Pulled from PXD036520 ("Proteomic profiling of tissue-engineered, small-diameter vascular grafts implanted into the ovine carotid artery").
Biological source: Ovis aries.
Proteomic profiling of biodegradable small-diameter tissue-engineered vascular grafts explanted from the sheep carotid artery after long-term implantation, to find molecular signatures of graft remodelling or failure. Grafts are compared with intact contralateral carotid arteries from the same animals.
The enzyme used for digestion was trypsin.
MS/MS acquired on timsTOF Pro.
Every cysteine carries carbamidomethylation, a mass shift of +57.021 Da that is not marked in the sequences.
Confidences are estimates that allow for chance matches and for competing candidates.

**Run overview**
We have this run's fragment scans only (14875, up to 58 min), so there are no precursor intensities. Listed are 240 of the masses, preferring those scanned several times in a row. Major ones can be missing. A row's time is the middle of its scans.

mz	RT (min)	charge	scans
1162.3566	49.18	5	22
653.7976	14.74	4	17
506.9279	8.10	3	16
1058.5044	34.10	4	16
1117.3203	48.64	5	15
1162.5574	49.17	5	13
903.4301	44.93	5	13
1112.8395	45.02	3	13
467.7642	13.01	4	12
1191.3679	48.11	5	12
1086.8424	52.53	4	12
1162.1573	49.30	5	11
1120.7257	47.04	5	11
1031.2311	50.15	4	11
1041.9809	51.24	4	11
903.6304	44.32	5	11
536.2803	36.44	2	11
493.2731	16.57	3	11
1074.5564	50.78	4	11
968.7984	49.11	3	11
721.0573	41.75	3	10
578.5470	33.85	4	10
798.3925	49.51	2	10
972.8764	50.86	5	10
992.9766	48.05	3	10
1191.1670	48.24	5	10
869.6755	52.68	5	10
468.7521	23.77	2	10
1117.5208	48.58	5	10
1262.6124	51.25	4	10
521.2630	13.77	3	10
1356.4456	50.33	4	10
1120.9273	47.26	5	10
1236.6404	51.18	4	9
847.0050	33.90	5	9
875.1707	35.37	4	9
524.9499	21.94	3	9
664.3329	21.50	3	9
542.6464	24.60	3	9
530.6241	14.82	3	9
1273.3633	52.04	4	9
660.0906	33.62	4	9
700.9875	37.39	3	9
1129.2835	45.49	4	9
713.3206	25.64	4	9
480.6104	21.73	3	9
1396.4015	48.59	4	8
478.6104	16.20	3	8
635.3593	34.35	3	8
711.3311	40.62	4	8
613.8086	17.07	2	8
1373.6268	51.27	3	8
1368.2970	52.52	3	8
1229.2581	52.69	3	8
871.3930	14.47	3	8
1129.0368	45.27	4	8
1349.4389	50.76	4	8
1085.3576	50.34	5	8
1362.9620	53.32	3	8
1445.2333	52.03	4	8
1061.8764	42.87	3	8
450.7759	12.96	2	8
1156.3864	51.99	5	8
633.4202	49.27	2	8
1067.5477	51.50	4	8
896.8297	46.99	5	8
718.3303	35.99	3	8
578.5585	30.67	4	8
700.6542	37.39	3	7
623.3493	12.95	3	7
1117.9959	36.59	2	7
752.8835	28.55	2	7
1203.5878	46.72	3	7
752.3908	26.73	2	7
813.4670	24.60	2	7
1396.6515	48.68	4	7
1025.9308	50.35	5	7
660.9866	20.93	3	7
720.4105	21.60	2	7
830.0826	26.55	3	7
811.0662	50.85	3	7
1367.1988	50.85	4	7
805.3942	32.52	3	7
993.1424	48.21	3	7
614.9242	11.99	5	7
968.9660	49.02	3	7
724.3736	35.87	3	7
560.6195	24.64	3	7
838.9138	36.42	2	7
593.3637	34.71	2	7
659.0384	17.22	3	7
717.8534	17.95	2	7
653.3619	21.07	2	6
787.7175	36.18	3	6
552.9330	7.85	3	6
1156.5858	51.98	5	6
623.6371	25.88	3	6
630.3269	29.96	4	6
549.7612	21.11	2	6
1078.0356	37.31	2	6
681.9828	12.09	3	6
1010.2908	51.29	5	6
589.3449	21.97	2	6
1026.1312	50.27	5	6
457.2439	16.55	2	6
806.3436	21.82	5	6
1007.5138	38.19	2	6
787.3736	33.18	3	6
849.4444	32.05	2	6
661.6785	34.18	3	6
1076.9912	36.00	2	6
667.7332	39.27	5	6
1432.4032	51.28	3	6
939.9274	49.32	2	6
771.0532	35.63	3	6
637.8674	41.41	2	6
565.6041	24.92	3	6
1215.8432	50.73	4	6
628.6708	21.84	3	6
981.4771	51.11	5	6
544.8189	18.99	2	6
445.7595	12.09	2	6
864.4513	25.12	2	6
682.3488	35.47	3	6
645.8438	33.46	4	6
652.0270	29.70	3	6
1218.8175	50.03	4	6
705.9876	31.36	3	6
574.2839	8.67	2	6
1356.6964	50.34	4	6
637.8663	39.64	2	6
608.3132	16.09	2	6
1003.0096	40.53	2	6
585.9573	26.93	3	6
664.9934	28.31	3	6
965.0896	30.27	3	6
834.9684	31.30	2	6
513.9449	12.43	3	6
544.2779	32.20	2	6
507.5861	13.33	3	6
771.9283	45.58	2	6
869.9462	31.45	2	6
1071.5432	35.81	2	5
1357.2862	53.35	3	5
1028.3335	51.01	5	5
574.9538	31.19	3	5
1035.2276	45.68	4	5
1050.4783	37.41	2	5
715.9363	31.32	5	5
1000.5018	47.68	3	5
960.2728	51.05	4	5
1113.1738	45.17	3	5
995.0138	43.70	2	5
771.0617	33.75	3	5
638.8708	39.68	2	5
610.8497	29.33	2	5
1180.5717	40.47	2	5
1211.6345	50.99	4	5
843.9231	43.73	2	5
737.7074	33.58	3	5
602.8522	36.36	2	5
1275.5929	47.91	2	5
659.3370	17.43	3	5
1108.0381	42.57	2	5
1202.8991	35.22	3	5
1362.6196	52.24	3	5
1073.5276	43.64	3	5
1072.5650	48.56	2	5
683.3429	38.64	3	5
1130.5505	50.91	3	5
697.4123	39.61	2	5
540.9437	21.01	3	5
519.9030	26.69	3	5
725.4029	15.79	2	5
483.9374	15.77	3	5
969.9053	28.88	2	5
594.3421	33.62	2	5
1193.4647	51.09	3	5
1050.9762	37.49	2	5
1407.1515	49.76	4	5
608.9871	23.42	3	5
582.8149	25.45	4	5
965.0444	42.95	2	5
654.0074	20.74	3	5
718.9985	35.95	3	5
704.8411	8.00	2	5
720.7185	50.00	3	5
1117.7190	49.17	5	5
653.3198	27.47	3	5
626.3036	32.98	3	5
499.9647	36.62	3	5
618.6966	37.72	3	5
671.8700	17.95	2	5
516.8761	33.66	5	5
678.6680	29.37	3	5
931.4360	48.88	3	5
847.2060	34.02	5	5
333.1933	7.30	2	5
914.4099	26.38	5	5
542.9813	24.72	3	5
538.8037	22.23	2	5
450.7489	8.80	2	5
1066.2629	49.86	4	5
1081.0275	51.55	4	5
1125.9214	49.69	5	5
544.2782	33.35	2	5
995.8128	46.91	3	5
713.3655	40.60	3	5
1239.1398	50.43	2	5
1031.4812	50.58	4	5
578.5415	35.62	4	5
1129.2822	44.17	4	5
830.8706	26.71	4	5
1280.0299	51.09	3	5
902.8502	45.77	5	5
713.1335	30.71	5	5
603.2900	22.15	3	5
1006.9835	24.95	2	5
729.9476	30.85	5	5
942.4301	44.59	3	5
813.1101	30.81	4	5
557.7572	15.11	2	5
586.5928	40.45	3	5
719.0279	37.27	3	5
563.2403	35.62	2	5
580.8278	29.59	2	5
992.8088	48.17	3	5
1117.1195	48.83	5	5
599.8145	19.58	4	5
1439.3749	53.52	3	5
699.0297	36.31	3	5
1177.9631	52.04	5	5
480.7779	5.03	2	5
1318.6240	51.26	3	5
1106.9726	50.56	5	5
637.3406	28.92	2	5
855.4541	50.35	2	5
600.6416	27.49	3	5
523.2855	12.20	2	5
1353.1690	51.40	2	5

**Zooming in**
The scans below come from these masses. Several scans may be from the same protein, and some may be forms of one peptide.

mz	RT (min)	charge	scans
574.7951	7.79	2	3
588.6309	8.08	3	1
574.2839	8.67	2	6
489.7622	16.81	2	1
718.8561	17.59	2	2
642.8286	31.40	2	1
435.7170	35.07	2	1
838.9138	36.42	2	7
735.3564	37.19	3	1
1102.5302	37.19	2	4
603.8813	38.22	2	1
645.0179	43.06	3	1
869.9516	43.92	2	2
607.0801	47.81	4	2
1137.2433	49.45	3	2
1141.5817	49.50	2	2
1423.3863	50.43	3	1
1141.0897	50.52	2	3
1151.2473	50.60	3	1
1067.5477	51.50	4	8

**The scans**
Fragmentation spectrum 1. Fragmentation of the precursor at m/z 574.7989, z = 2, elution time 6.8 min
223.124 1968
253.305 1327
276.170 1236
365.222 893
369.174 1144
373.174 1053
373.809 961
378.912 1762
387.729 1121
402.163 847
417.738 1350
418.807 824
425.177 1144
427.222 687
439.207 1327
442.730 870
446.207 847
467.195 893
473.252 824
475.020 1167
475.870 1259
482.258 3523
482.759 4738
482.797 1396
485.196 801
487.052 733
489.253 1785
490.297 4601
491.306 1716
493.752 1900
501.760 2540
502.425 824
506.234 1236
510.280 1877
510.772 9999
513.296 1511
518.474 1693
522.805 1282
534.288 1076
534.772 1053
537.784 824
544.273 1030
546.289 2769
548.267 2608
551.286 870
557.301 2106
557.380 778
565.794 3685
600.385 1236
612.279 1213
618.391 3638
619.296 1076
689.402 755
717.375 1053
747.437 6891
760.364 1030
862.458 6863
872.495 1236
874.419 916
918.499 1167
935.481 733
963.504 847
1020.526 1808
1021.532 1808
Matched peaks: 276.170: y2+ +TR; 490.297: y4+ +TL; 618.391: y5+ +K; 747.437: y6+ +E; 862.458: y7+ +D; 963.504: y8+ +T; 482.258: y8++; 1020.526: y9+ +G; 510.772: y9++; 546.289: y10++ +A; 402.163: b5+; 600.385: y5-H2O+; 365.222: y6-H2O++; 473.252: y8-H2O++; 501.760: y9-H2O++; 537.784: y10-NH3++; 565.794: precursor-H2O++; 1021.532: y9+ isotope
Best match: GAGTDEKTLTR (99%)
From: Annexin A6 (ANXA6, A0AC11BTE7)

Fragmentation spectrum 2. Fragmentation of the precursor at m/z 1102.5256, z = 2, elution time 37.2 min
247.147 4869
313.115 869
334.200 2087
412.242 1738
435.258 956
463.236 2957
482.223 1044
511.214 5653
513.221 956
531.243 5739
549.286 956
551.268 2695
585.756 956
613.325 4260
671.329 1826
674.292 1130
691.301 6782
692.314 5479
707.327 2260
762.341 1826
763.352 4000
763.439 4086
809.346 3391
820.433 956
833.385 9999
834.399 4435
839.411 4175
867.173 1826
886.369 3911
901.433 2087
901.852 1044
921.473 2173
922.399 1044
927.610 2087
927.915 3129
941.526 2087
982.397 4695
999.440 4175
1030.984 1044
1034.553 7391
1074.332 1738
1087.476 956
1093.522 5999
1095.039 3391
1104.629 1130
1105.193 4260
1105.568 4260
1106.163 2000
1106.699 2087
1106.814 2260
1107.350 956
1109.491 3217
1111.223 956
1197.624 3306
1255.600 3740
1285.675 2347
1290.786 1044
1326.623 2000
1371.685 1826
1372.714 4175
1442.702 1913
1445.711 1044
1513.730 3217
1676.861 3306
Matched peaks: 707.327: y6+; 820.433: y7+ +L; 921.473: y8+ +T; 1034.553: y9+ +L; 1197.624: y10+ +Y; 1371.685: y12+ +SS; 1442.702: y13+ +A; 1513.730: y14+ +A; 313.115: b3+ +(pyro)-QSN; 691.301: b6+ +SKY; 762.341: b7+ +A; 833.385: b8+ +A; 585.756: b11++ +SSY; 511.214: b5-NH3+; 927.915: b18-NH3++; 1093.522: precursor-H2O++
Best match: (pyro)-QSNSKYAASSYLTLTGSEWK (90%)
From: Ig-like domain-containing protein (JEQ12_007521, A0A836CU14)

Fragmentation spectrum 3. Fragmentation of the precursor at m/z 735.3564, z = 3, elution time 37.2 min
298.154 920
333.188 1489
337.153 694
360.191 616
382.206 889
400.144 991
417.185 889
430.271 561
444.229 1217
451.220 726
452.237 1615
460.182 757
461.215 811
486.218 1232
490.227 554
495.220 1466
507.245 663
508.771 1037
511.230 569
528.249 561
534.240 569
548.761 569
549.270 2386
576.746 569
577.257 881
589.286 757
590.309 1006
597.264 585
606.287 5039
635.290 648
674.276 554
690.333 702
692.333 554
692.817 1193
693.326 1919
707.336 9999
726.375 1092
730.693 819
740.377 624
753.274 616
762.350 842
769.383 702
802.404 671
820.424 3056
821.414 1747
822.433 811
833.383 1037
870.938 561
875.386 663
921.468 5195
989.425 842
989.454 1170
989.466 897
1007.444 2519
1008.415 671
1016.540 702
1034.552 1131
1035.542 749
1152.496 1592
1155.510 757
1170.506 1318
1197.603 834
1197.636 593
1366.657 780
Same neutral mass as scan 2, in a different charge state and at about the same time. The peaks in common include scan 2's b7+, b8+, y6+, y7+, y8+, y9+ and y10+.
Matched peaks: 333.188: y2+ +WK; 549.270: y4+ +SE; 606.287: y5+ +G; 707.336: y6+ +T; 820.424: y7+ +L; 921.468: y8+ +T; 1034.552: y9+ +L; 1197.603: y10+ +Y; 400.144: b4+; 528.249: b5+ +K; 762.350: b7+ +YA; 833.383: b8+ +A; 417.185: b8++; 1007.444: b10+ +SS; 1170.506: b11+ +Y; 692.817: b13++ +LT; 444.229: y3-H2O+; 802.404: y7-H2O+; 452.237: y8-H2O++; 1016.540: y9-H2O+; 508.771: y9-H2O++; 590.309: y10-H2O++; 674.276: b6-NH3+; 337.153: b6-H2O++; 989.425: b10-H2O+; 495.220: b10-H2O++; 1152.496: b11-H2O+; 576.746: b11-H2O++; 451.220: int SSYL; 460.182: int GSEW
Best match: (pyro)-QSNSKYAASSYLTLTGSEWK (99%)
From: Ig-like domain-containing protein (JEQ12_007521, A0A836CU14)

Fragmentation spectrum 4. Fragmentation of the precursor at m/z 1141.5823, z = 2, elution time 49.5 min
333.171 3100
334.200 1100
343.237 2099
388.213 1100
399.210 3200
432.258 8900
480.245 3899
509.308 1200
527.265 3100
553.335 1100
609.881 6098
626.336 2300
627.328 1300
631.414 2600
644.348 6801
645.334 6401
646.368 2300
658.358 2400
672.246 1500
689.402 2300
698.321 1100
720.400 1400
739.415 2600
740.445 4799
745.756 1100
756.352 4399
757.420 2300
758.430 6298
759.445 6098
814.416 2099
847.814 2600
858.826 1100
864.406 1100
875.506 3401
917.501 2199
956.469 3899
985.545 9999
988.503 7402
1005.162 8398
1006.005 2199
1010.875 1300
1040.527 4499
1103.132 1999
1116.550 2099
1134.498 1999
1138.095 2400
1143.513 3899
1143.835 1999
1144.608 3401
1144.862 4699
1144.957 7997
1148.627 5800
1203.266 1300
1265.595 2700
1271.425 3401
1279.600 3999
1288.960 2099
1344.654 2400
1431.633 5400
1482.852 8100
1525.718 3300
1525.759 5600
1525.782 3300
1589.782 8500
Matched peaks: 432.258: y3+ +VWK; 985.545: y9+; 1148.627: y10+ +Y; 1525.718: y13+ +N(deam)DF; 956.469: y16++ +CLI; 1006.005: y17++ +V; 644.348: b6+; 757.420: b7+ +I; 626.336: b6-H2O+; 739.415: b7-H2O+; 1116.550: b10-H2O+; 1279.600: b11-H2O+
Best match: ATVVCLIN(deam)DFYPGSVNVVWK (85%) or something else (15%)
From: a variant or close relative of Ig-like domain-containing protein (JEQ12_007521, A0A836CU14)

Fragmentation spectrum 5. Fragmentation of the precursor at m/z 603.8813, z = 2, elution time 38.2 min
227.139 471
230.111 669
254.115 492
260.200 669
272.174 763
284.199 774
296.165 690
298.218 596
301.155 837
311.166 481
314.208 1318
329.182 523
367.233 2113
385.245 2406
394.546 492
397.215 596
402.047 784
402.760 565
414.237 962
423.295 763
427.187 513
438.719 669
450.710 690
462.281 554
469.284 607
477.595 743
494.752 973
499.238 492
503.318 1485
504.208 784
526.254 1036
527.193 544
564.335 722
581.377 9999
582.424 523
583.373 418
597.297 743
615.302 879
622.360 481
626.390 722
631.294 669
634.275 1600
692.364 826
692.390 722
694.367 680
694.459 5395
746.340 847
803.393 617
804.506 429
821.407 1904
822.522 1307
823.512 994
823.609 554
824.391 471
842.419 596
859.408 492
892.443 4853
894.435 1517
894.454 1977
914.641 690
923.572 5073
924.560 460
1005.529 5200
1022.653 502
Matched peaks: 272.174: y2+ +PR; 581.377: y5+ +PVL; 694.459: y6+ +L; 923.572: y8+ +TQ; 462.281: y8++; 1022.653: y9+ +V; 284.199: b3+ +ALV; 385.245: b4+ +T; 626.390: b6+ +QL; 822.522: b8+ +PV; 503.318: y9-NH3++; 367.233: b4-H2O+; 804.506: b8-H2O+; 329.182: int VTQ
Best match: ALVTQLPVLPR (99%)
From: Fumarylacetoacetate hydrolase domain containing 2A (FAHD2A, A0AC11EGI2)
Likely interfering peptide: SILAETEAMLK (2+), giving 260.200: y2+; 314.208: b3+; 692.364: y6+; 821.407: y7+; 1005.529: y9+

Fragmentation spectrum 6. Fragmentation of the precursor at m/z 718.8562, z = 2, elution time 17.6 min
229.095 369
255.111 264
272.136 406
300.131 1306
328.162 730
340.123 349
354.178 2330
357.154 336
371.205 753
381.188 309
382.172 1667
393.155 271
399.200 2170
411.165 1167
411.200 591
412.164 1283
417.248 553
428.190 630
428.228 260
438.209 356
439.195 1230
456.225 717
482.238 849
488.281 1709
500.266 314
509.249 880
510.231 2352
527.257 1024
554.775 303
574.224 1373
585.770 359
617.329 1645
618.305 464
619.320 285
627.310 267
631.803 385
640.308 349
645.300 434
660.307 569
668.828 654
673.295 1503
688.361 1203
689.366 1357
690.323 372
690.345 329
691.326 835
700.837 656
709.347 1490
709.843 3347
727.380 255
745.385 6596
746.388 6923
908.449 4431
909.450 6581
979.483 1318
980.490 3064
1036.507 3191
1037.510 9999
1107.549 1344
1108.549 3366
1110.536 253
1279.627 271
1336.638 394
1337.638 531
Matched peaks: none made
Best match: no confident match
Several fragments fit a peptide of similar m/z: VGGNAGAYGAEALER (2+), giving 328.162: b4+; 399.200: b5+; 417.248: y3+; 488.281: y4+; 527.257: b7+; 617.329: y5+; 688.361: y6+; 690.323: b8+; 745.385: y7+; 908.449: y8+; 979.483: y9+; 1036.507: y10+; 1107.549: y11+

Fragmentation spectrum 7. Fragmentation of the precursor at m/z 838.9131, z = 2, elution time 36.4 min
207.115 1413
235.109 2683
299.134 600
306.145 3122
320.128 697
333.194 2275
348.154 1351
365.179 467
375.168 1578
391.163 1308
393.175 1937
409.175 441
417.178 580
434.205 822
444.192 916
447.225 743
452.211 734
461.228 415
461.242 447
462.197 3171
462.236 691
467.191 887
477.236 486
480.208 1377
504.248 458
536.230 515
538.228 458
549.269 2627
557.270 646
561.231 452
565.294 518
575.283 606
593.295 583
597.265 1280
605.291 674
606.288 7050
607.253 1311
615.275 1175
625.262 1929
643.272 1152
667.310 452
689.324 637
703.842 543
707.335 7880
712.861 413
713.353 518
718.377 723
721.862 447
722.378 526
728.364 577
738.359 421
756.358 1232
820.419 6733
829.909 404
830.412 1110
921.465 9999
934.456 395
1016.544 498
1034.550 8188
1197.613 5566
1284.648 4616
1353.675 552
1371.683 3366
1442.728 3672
Against scan 2, the neutral mass is about 527.22 Da lighter. Shared peaks include scan 2's y6+, y7+, y8+, y9+, y10+, y12+ and y13+. Shifted by that mass: that scan's b7+ to 235.109 (b2+ here).
Matched peaks: 333.194: y2+ +WK; 462.236: y3+ +E; 549.269: y4+ +S; 606.288: y5+ +G; 707.335: y6+ +T; 820.419: y7+ +L; 921.465: y8+ +T; 461.242: y8++; 1034.550: y9+ +L; 1197.613: y10+ +Y; 1284.648: y11+ +S; 1371.683: y12+ +S; 1442.728: y13+ +A; 721.862: y13++; 235.109: b2+ +YA; 306.145: b3+ +A; 393.175: b4+ +S; 480.208: b5+ +S; 643.272: b6+ +Y; 756.358: b7+ +L; 689.324: y6-H2O+; 1016.544: y9-H2O+; 1353.675: y12-H2O+; 712.861: y13-H2O++; 713.353: y13-NH3++; 375.168: b4-H2O+; 462.197: b5-H2O+; 625.262: b6-H2O+; 738.359: b7-H2O+; 207.115: a2+; 365.179: a4+; 452.211: a5+; 615.275: a6+; 728.364: a7+; 829.909: precursor-H2O++; 830.412: precursor-NH3++
Best match: YAASSYLTLTGSEWK (99%)
From: Ig-like domain-containing protein (JEQ12_007521, A0A836CU14)

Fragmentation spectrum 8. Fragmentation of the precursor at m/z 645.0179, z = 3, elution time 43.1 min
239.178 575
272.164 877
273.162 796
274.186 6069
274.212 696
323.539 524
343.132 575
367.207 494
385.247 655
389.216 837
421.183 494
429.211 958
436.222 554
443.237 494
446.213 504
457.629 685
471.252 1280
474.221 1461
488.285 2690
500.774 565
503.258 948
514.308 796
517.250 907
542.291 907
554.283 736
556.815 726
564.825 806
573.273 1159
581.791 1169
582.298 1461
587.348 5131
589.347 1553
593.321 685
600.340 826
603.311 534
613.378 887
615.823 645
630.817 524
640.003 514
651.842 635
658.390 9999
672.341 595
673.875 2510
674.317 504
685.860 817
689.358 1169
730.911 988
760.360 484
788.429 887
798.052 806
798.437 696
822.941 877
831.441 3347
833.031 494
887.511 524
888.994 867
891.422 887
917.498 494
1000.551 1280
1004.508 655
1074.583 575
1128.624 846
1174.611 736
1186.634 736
Matched peaks: 274.186: y2+ +VR; 389.216: y3+ +D; 488.285: y4+ +V; 587.348: y5+ +V; 658.390: y6+ +A; 1000.551: y9+ +NDL; 500.774: y9++; 1128.624: y10+ +K; 564.825: y10++; 600.340: y11++ +A; 673.875: y12++ +F; 831.441: y15++ +SDI; 272.164: b3+ +TGI; 474.221: b5+ +SD; 581.791: b11++; 471.252: y4-NH3+; 822.941: y15-NH3++; 573.273: b11-NH3++; 429.211: int AKND; 582.298: b11++ isotope
Best match: TGISDIFAKNDLAVVDVR (99%)
From: Nucleolin (JEQ12_009941, A0A836AN40)

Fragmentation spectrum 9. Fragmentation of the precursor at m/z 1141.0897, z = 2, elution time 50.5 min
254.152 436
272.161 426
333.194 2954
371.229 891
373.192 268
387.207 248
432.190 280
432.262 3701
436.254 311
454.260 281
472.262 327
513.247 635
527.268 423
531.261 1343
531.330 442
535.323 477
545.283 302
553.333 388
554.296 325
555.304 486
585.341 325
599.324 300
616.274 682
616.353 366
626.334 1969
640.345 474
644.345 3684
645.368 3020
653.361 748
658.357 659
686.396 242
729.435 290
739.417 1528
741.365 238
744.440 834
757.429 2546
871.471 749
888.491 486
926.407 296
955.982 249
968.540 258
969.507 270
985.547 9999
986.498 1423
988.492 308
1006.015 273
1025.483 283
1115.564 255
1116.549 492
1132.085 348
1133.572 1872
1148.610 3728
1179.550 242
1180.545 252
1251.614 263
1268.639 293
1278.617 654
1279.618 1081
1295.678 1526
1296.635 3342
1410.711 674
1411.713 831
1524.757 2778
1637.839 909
Relative to scan 4, the neutral mass is about 0.99 Da lighter. Recurring here: scan 4's b6+, b7+, y3+, y9+ and y10+. Shifted by that mass, divided by the ion's charge: that scan's y13+ to 1524.757, y16++ to 955.982.
Matched peaks: 333.194: y2+ +WK; 432.262: y3+ +V; 531.330: y4+ +V; 645.368: y5+ +N; 744.440: y6+ +V; 888.491: y8+ +GS; 985.547: y9+ +P; 1148.610: y10+ +Y; 1295.678: y11+ +F; 1410.711: y12+ +D; 1524.757: y13+ +N; 1637.839: y14+ +I; 955.982: y16++ +CL; 272.161: b3+ +ATV; 371.229: b4+ +V; 531.261: b5+ +C; 644.345: b6+ +L; 757.429: b7+ +I; 871.471: b8+ +N; 986.498: b9+ +D; 1133.572: b10+ +F; 1296.635: b11+ +Y; 254.152: b3-H2O+; 513.247: b5-H2O+; 626.334: b6-H2O+; 739.417: b7-H2O+; 1115.564: b10-H2O+; 1116.549: b10-NH3+; 1278.617: b11-H2O+; 1279.618: b11-NH3+; 616.353: a6+; 729.435: a7+; 1268.639: a11+; 1132.085: precursor-H2O++; 373.192: int VCL; 387.207: int CLI; 472.262: int VVCL; 554.296: int PGSVNV; 1411.713: y12+ isotope
Best match: ATVVCLINDFYPGSVNVVWK (99%)
From: a variant or close relative of Ig-like domain-containing protein (JEQ12_007521, A0A836CU14)

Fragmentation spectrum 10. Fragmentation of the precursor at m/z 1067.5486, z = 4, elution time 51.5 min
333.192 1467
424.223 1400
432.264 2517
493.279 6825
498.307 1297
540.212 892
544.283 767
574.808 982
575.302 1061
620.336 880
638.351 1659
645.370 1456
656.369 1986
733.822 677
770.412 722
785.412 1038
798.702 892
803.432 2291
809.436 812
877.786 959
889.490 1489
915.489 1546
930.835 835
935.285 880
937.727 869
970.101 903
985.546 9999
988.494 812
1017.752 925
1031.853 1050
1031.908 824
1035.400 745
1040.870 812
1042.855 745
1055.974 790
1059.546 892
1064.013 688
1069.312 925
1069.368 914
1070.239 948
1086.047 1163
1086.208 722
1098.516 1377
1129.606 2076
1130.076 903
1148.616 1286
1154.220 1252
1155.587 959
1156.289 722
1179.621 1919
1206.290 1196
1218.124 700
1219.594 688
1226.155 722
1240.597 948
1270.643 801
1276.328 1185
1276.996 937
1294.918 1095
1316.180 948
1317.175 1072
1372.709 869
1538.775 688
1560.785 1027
Against scan 9, this peptide measures about 1986.00 Da heavier. Recurring here: that scan's y2+, y3+, y5+, y9+ and y10+.
Matched peaks: 333.192: y2+ +WK; 432.264: y3+ +V; 645.370: y5+ +NV; 985.546: y9+; 493.279: y9++; 1148.616: y10+ +Y; 574.808: y10++; 1155.587: y31+++; 656.369: b7+; 803.432: b8+ +F; 424.223: b5-H2O+; 638.351: b7-H2O+; 785.412: b8-H2O+; 1538.775: b15-H2O+; 540.212: int NDFY
Best match: SAPSVTLFPPSTEELSTNKATVVCLINDFYPGSVNVVWK (60%) or something else (40%)
From: a variant or close relative of Ig-like domain-containing protein (JEQ12_007521, A0A836CU14), if the peptide is right

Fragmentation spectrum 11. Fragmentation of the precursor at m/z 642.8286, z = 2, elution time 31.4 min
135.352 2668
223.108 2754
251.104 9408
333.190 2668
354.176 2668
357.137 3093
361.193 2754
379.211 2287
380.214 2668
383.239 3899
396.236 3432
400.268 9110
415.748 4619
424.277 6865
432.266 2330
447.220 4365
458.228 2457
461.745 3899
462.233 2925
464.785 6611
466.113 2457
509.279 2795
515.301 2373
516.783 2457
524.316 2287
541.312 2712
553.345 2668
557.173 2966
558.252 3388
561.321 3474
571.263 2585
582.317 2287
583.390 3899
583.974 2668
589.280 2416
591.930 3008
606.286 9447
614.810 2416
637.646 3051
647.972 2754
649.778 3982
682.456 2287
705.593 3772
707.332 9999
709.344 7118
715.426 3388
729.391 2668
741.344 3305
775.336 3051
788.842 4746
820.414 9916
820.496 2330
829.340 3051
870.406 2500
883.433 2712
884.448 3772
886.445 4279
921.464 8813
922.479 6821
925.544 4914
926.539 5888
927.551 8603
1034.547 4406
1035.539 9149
Compared with scan 7, the neutral mass is about 392.17 Da lighter. Recurring here: that scan's y2+, y3+, y5+, y6+, y7+, y8+ and y9+. Moved by the same mass: that scan's b6+ to 251.104 (b2+ here).
Matched peaks: 333.190: y2+ +WK; 462.233: y3+ +E; 606.286: y5+ +GS; 707.332: y6+ +T; 820.414: y7+ +L; 921.464: y8+ +T; 1034.547: y9+ +L; 251.104: b2+ +SY; 447.220: b4-H2O+; 223.108: a2+
Best match: SYLTLTGSEWK (99%)
From: Ig-like domain-containing protein (JEQ12_007521, A0A836CU14)

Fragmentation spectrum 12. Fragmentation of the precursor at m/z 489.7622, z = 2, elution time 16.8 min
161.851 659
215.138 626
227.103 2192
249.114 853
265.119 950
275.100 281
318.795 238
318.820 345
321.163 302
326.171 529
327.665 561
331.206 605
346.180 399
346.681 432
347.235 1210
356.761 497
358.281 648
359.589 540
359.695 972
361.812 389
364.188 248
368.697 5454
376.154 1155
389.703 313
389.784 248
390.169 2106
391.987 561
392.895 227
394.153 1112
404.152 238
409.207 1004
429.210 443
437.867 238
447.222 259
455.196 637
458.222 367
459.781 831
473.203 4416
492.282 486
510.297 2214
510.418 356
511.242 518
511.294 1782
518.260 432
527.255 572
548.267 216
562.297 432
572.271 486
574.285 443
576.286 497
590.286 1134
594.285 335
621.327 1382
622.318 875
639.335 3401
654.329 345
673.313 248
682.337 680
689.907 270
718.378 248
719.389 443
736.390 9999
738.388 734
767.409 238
Matched peaks: 347.235: y3+ +TVK; 510.297: y4+ +Y; 639.335: y5+ +E; 736.390: y6+ +P; 368.697: y6++; 492.282: y4-H2O+; 621.327: y5-H2O+; 622.318: y5-NH3+; 718.378: y6-H2O+; 359.695: y6-H2O++; 215.138: a2+; 227.103: int PE; 265.119: int YT; 346.180: int YTV-H2O; 364.188: int YTV; 390.169: int PEY; 590.286: int PEYTV
Best match: ELPEYTVK (99%)
From: GC vitamin D binding protein (GC, A0AC11ANI3)

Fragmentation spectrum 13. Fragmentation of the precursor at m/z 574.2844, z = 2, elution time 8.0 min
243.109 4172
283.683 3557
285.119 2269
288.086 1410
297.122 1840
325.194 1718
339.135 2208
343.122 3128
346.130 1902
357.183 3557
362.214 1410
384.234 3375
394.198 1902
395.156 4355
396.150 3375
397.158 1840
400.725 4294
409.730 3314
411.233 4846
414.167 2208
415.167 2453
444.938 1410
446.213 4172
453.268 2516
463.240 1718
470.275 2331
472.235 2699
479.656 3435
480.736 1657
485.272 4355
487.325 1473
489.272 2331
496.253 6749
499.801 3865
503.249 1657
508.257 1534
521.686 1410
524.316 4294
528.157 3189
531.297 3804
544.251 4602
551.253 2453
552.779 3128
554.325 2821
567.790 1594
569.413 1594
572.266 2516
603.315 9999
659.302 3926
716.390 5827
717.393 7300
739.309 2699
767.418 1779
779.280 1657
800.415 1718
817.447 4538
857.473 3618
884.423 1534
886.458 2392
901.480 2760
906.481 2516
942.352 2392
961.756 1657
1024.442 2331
Matched peaks: 489.272: y4+; 603.315: y5+ +N; 716.390: y6+ +I; 817.447: y7+ +T; 659.302: b7+; 472.235: y4-NH3+; 800.415: y7-NH3+; 886.458: y8-H2O+; 414.167: b5-H2O+
Best match: ADGSTINQN(deam)VK (40%) or ADGSTINQ(deam)NVK (20%) or ADGSTIN(deam)QNVK (10%) or something else (30%)
These differ only in where the modification sits.
From: Ig-like domain-containing protein (JEQ12_007521, A0A836CU14), if the peptide is right

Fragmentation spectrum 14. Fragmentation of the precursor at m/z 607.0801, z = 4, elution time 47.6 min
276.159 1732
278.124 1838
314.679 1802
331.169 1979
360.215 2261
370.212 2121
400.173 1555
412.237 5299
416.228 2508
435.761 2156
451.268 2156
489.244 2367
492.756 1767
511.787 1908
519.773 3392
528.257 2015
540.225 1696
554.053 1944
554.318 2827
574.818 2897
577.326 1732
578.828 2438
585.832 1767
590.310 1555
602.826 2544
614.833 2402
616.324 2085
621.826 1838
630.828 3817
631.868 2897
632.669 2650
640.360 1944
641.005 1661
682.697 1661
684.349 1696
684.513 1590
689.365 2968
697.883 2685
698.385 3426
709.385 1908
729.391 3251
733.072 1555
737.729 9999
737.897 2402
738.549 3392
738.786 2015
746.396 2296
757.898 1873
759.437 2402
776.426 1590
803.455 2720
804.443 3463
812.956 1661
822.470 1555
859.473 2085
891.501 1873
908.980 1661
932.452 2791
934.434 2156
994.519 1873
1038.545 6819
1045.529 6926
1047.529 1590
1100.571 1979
Matched peaks: none made
Best match: not identified

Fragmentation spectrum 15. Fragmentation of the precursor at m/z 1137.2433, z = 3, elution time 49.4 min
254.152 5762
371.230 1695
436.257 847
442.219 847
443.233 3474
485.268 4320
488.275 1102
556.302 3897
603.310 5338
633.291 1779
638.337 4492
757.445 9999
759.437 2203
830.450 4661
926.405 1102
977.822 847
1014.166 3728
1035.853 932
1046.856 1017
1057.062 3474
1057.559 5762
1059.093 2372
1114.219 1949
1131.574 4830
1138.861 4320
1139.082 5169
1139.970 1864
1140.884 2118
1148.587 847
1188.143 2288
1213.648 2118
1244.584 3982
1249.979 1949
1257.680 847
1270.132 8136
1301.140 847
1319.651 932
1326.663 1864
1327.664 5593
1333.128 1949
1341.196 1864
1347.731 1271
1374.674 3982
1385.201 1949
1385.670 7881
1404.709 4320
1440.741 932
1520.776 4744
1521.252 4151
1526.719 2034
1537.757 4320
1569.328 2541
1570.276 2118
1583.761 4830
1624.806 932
Matched peaks: 488.275: y4+; 603.310: y5+ +N(deam); 638.337: y12++; 830.450: y15++ +VVW; 1057.559: y20++; 1139.082: y21++ +Y; 1270.132: y23++ +DF; 1046.856: y28+++; 371.230: b4+; 1537.757: b14+; 1374.674: y25-H2O++; 254.152: b3-H2O+; 1131.574: precursor-NH3+++
Best match: ATVVCLINDFYPGSVNVVWKADGSTIN(deam)QNVK (35%) or ATVVCLINDFYPGSVNVVWKADGSTINQN(deam)VK (25%) or ATVVCLINDFYPGSVNVVWKADGSTINQ(deam)NVK (10%) or something else (30%)
These differ only in where the modification sits.
From: a variant or close relative of Ig-like domain-containing protein (JEQ12_007521, A0A836CU14), if the peptide is right

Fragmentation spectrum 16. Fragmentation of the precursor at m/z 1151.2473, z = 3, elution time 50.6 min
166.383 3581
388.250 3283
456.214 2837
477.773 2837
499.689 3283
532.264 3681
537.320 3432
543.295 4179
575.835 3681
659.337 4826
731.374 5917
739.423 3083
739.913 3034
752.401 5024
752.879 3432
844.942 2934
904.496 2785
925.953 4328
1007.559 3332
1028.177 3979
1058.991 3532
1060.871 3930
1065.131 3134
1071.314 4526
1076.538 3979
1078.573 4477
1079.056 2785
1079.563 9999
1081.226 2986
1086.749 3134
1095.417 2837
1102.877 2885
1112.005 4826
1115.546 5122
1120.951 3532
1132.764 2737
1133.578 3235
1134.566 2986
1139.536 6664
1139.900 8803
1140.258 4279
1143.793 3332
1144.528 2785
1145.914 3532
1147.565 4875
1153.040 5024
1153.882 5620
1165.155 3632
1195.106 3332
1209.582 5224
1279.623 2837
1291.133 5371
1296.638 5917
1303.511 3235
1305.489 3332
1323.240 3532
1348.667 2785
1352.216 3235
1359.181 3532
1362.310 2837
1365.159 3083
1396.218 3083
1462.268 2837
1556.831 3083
Matched peaks: none made
Best match: not identified

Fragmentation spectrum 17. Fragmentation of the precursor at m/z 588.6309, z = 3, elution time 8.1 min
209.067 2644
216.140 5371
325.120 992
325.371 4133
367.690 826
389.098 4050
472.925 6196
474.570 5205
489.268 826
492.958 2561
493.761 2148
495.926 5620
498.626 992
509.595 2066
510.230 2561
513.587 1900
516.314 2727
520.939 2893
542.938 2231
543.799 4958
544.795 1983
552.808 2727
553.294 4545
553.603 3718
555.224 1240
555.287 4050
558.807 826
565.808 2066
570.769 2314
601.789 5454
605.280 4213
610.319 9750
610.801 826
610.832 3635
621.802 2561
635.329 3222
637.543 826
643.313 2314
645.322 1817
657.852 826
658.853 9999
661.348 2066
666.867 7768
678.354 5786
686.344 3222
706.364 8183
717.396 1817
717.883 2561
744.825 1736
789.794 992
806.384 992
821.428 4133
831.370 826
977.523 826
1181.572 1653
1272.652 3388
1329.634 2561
Matched peaks: 635.329: y6+; 977.523: y9+ +N(deam)VK; 489.268: y9++; 553.294: y10++ +Q; 610.319: y11++ +N; 666.867: y12++ +I; 717.396: y13++ +T; 657.852: y12-H2O++
Best match: ADGSTINQN(deam)VKTTQASK (65%) or ADGSTIN(deam)QNVKTTQASK (10%) or something else (25%)
These differ only in where the modification sits.
From: Ig-like domain-containing protein (JEQ12_007521, A0A836CU14), if the peptide is right

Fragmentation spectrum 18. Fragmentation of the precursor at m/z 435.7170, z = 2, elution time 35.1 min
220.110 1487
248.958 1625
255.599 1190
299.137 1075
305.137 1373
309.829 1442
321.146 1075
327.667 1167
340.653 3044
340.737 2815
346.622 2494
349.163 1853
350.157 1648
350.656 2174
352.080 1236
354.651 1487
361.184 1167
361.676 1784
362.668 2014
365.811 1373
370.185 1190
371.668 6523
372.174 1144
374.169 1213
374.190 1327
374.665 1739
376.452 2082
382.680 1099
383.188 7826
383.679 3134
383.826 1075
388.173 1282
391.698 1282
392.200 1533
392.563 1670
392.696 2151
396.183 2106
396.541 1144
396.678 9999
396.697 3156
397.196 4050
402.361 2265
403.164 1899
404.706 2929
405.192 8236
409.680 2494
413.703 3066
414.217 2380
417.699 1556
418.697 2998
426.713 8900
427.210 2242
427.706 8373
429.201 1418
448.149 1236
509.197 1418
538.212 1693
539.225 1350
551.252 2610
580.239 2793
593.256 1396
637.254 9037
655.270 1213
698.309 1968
Matched peaks: none made
Best match: no peptide assigned

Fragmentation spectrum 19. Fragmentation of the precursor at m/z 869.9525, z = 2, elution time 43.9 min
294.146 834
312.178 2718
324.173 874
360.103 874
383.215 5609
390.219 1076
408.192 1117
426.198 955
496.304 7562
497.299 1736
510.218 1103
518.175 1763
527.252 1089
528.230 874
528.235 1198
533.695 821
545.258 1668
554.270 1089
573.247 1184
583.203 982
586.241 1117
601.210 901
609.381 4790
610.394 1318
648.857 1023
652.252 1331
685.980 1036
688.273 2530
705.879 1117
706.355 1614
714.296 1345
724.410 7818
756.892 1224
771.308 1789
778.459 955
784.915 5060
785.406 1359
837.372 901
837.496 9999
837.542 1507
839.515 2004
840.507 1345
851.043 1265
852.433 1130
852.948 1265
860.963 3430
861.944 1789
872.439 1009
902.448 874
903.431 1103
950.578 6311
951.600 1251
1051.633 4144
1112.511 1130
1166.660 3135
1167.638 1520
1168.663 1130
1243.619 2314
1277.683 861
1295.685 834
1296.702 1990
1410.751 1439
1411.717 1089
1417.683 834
Matched peaks: 312.178: y2+ +HR; 383.215: y3+ +A; 496.304: y4+ +I; 609.381: y5+ +I; 724.410: y6+ +D; 837.496: y7+ +I; 950.578: y8+ +I; 1051.633: y9+ +T; 1166.660: y10+ +D; 1295.685: y11+ +E; 784.915: y14++ +GTD; 573.247: b6+; 688.273: b7+ +D; 1243.619: b12+; 1277.683: y11-H2O+; 426.198: b5-H2O+; 771.308: b8-H2O+; 1112.511: b11-H2O+; 545.258: a6+; 860.963: precursor-H2O++; 360.103: int DED
Best match: GLGTDEDTIIDIIAHR (99%)
From: Annexin A6 (ANXA6, A0AC11BTE7)

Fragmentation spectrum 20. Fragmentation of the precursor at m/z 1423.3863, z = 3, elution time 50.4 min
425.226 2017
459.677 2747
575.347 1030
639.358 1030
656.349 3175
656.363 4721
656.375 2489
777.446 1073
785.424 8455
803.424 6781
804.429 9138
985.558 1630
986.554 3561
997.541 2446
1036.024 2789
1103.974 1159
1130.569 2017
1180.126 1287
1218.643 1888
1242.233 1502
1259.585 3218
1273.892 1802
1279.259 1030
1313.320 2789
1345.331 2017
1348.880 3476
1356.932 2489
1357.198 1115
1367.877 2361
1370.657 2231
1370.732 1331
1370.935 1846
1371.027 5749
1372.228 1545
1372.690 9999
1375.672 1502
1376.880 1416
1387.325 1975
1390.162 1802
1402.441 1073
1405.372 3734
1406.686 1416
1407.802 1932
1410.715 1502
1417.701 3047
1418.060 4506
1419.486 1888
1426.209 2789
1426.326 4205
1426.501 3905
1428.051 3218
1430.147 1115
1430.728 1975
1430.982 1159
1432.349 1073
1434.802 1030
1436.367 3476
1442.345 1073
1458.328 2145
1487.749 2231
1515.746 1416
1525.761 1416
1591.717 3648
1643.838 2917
Matched peaks: 985.558: y9+; 1410.715: y12+ +DFY; 1525.761: y13+ +N(deam); 656.363: b7+; 803.424: b8+ +F; 997.541: b10+ +PP; 1643.838: b16+; 1372.228: b26++; 785.424: b8-H2O+; 1417.701: precursor-NH3+++
Best match: SAPSVTLFPPSTEELSTNKATVVCLIN(deam)DFYPGSVNVVWK (35%) or something else (65%)
From: a variant or close relative of Ig-like domain-containing protein (JEQ12_007521, A0A836CU14), if the peptide is right

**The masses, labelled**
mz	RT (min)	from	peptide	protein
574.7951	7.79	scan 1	GAGTDEKTLTR	ANXA6
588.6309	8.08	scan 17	ADGSTINQN(deam)VKTTQASK (uncertain)	Ig-like domain-containing protein (A0A836CU14), if the peptide is right
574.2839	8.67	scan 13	ADGSTINQN(deam)VK (only a guess)	Ig-like domain-containing protein (A0A836CU14), if the peptide is right
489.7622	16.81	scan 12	ELPEYTVK	GC vitamin D binding protein (A0AC11ANI3)
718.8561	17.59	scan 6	no label	-
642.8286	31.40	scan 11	SYLTLTGSEWK	Ig-like domain-containing protein (A0A836CU14)
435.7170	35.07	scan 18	no label	-
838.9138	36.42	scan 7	YAASSYLTLTGSEWK	Ig-like domain-containing protein (A0A836CU14)
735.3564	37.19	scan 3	(pyro)-QSNSKYAASSYLTLTGSEWK	Ig-like domain-containing protein (A0A836CU14)
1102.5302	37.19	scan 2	(pyro)-QSNSKYAASSYLTLTGSEWK	Ig-like domain-containing protein (A0A836CU14)
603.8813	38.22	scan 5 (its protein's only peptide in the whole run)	ALVTQLPVLPR	FAHD2A (rests on one peptide)
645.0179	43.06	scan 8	TGISDIFAKNDLAVVDVR	Nucleolin (A0A836AN40)
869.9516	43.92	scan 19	GLGTDEDTIIDIIAHR	ANXA6
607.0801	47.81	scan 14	no label	-
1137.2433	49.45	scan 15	ATVVCLINDFYPGSVNVVWKADGSTIN(deam)QNVK (only a guess)	a variant or close relative of Ig-like domain-containing protein (A0A836CU14), if the peptide is right
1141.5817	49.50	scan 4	ATVVCLIN(deam)DFYPGSVNVVWK	a variant or close relative of Ig-like domain-containing protein (A0A836CU14)
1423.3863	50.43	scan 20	SAPSVTLFPPSTEELSTNKATVVCLIN(deam)DFYPGSVNVVWK (only a guess)	a variant or close relative of Ig-like domain-containing protein (A0A836CU14), if the peptide is right
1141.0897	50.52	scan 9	ATVVCLINDFYPGSVNVVWK	a variant or close relative of Ig-like domain-containing protein (A0A836CU14)
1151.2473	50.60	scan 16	no label	-
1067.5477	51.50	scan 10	SAPSVTLFPPSTEELSTNKATVVCLINDFYPGSVNVVWK (uncertain)	a variant or close relative of Ig-like domain-containing protein (A0A836CU14), if the peptide is right

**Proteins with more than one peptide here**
- Scans 1 and 19: 2 peptides of Annexin A6 (ANXA6, A0AC11BTE7). These scans cover residues 458-473 and 694-704 of its 753 residues.
- Scans 2, 3, 4, 7, 9 and 11: 4 peptides of Ig-like domain-containing protein (JEQ12_007521, A0A836CU14) or of its close relatives. Scans 10, 13, 15, 17 and 20 may belong here too.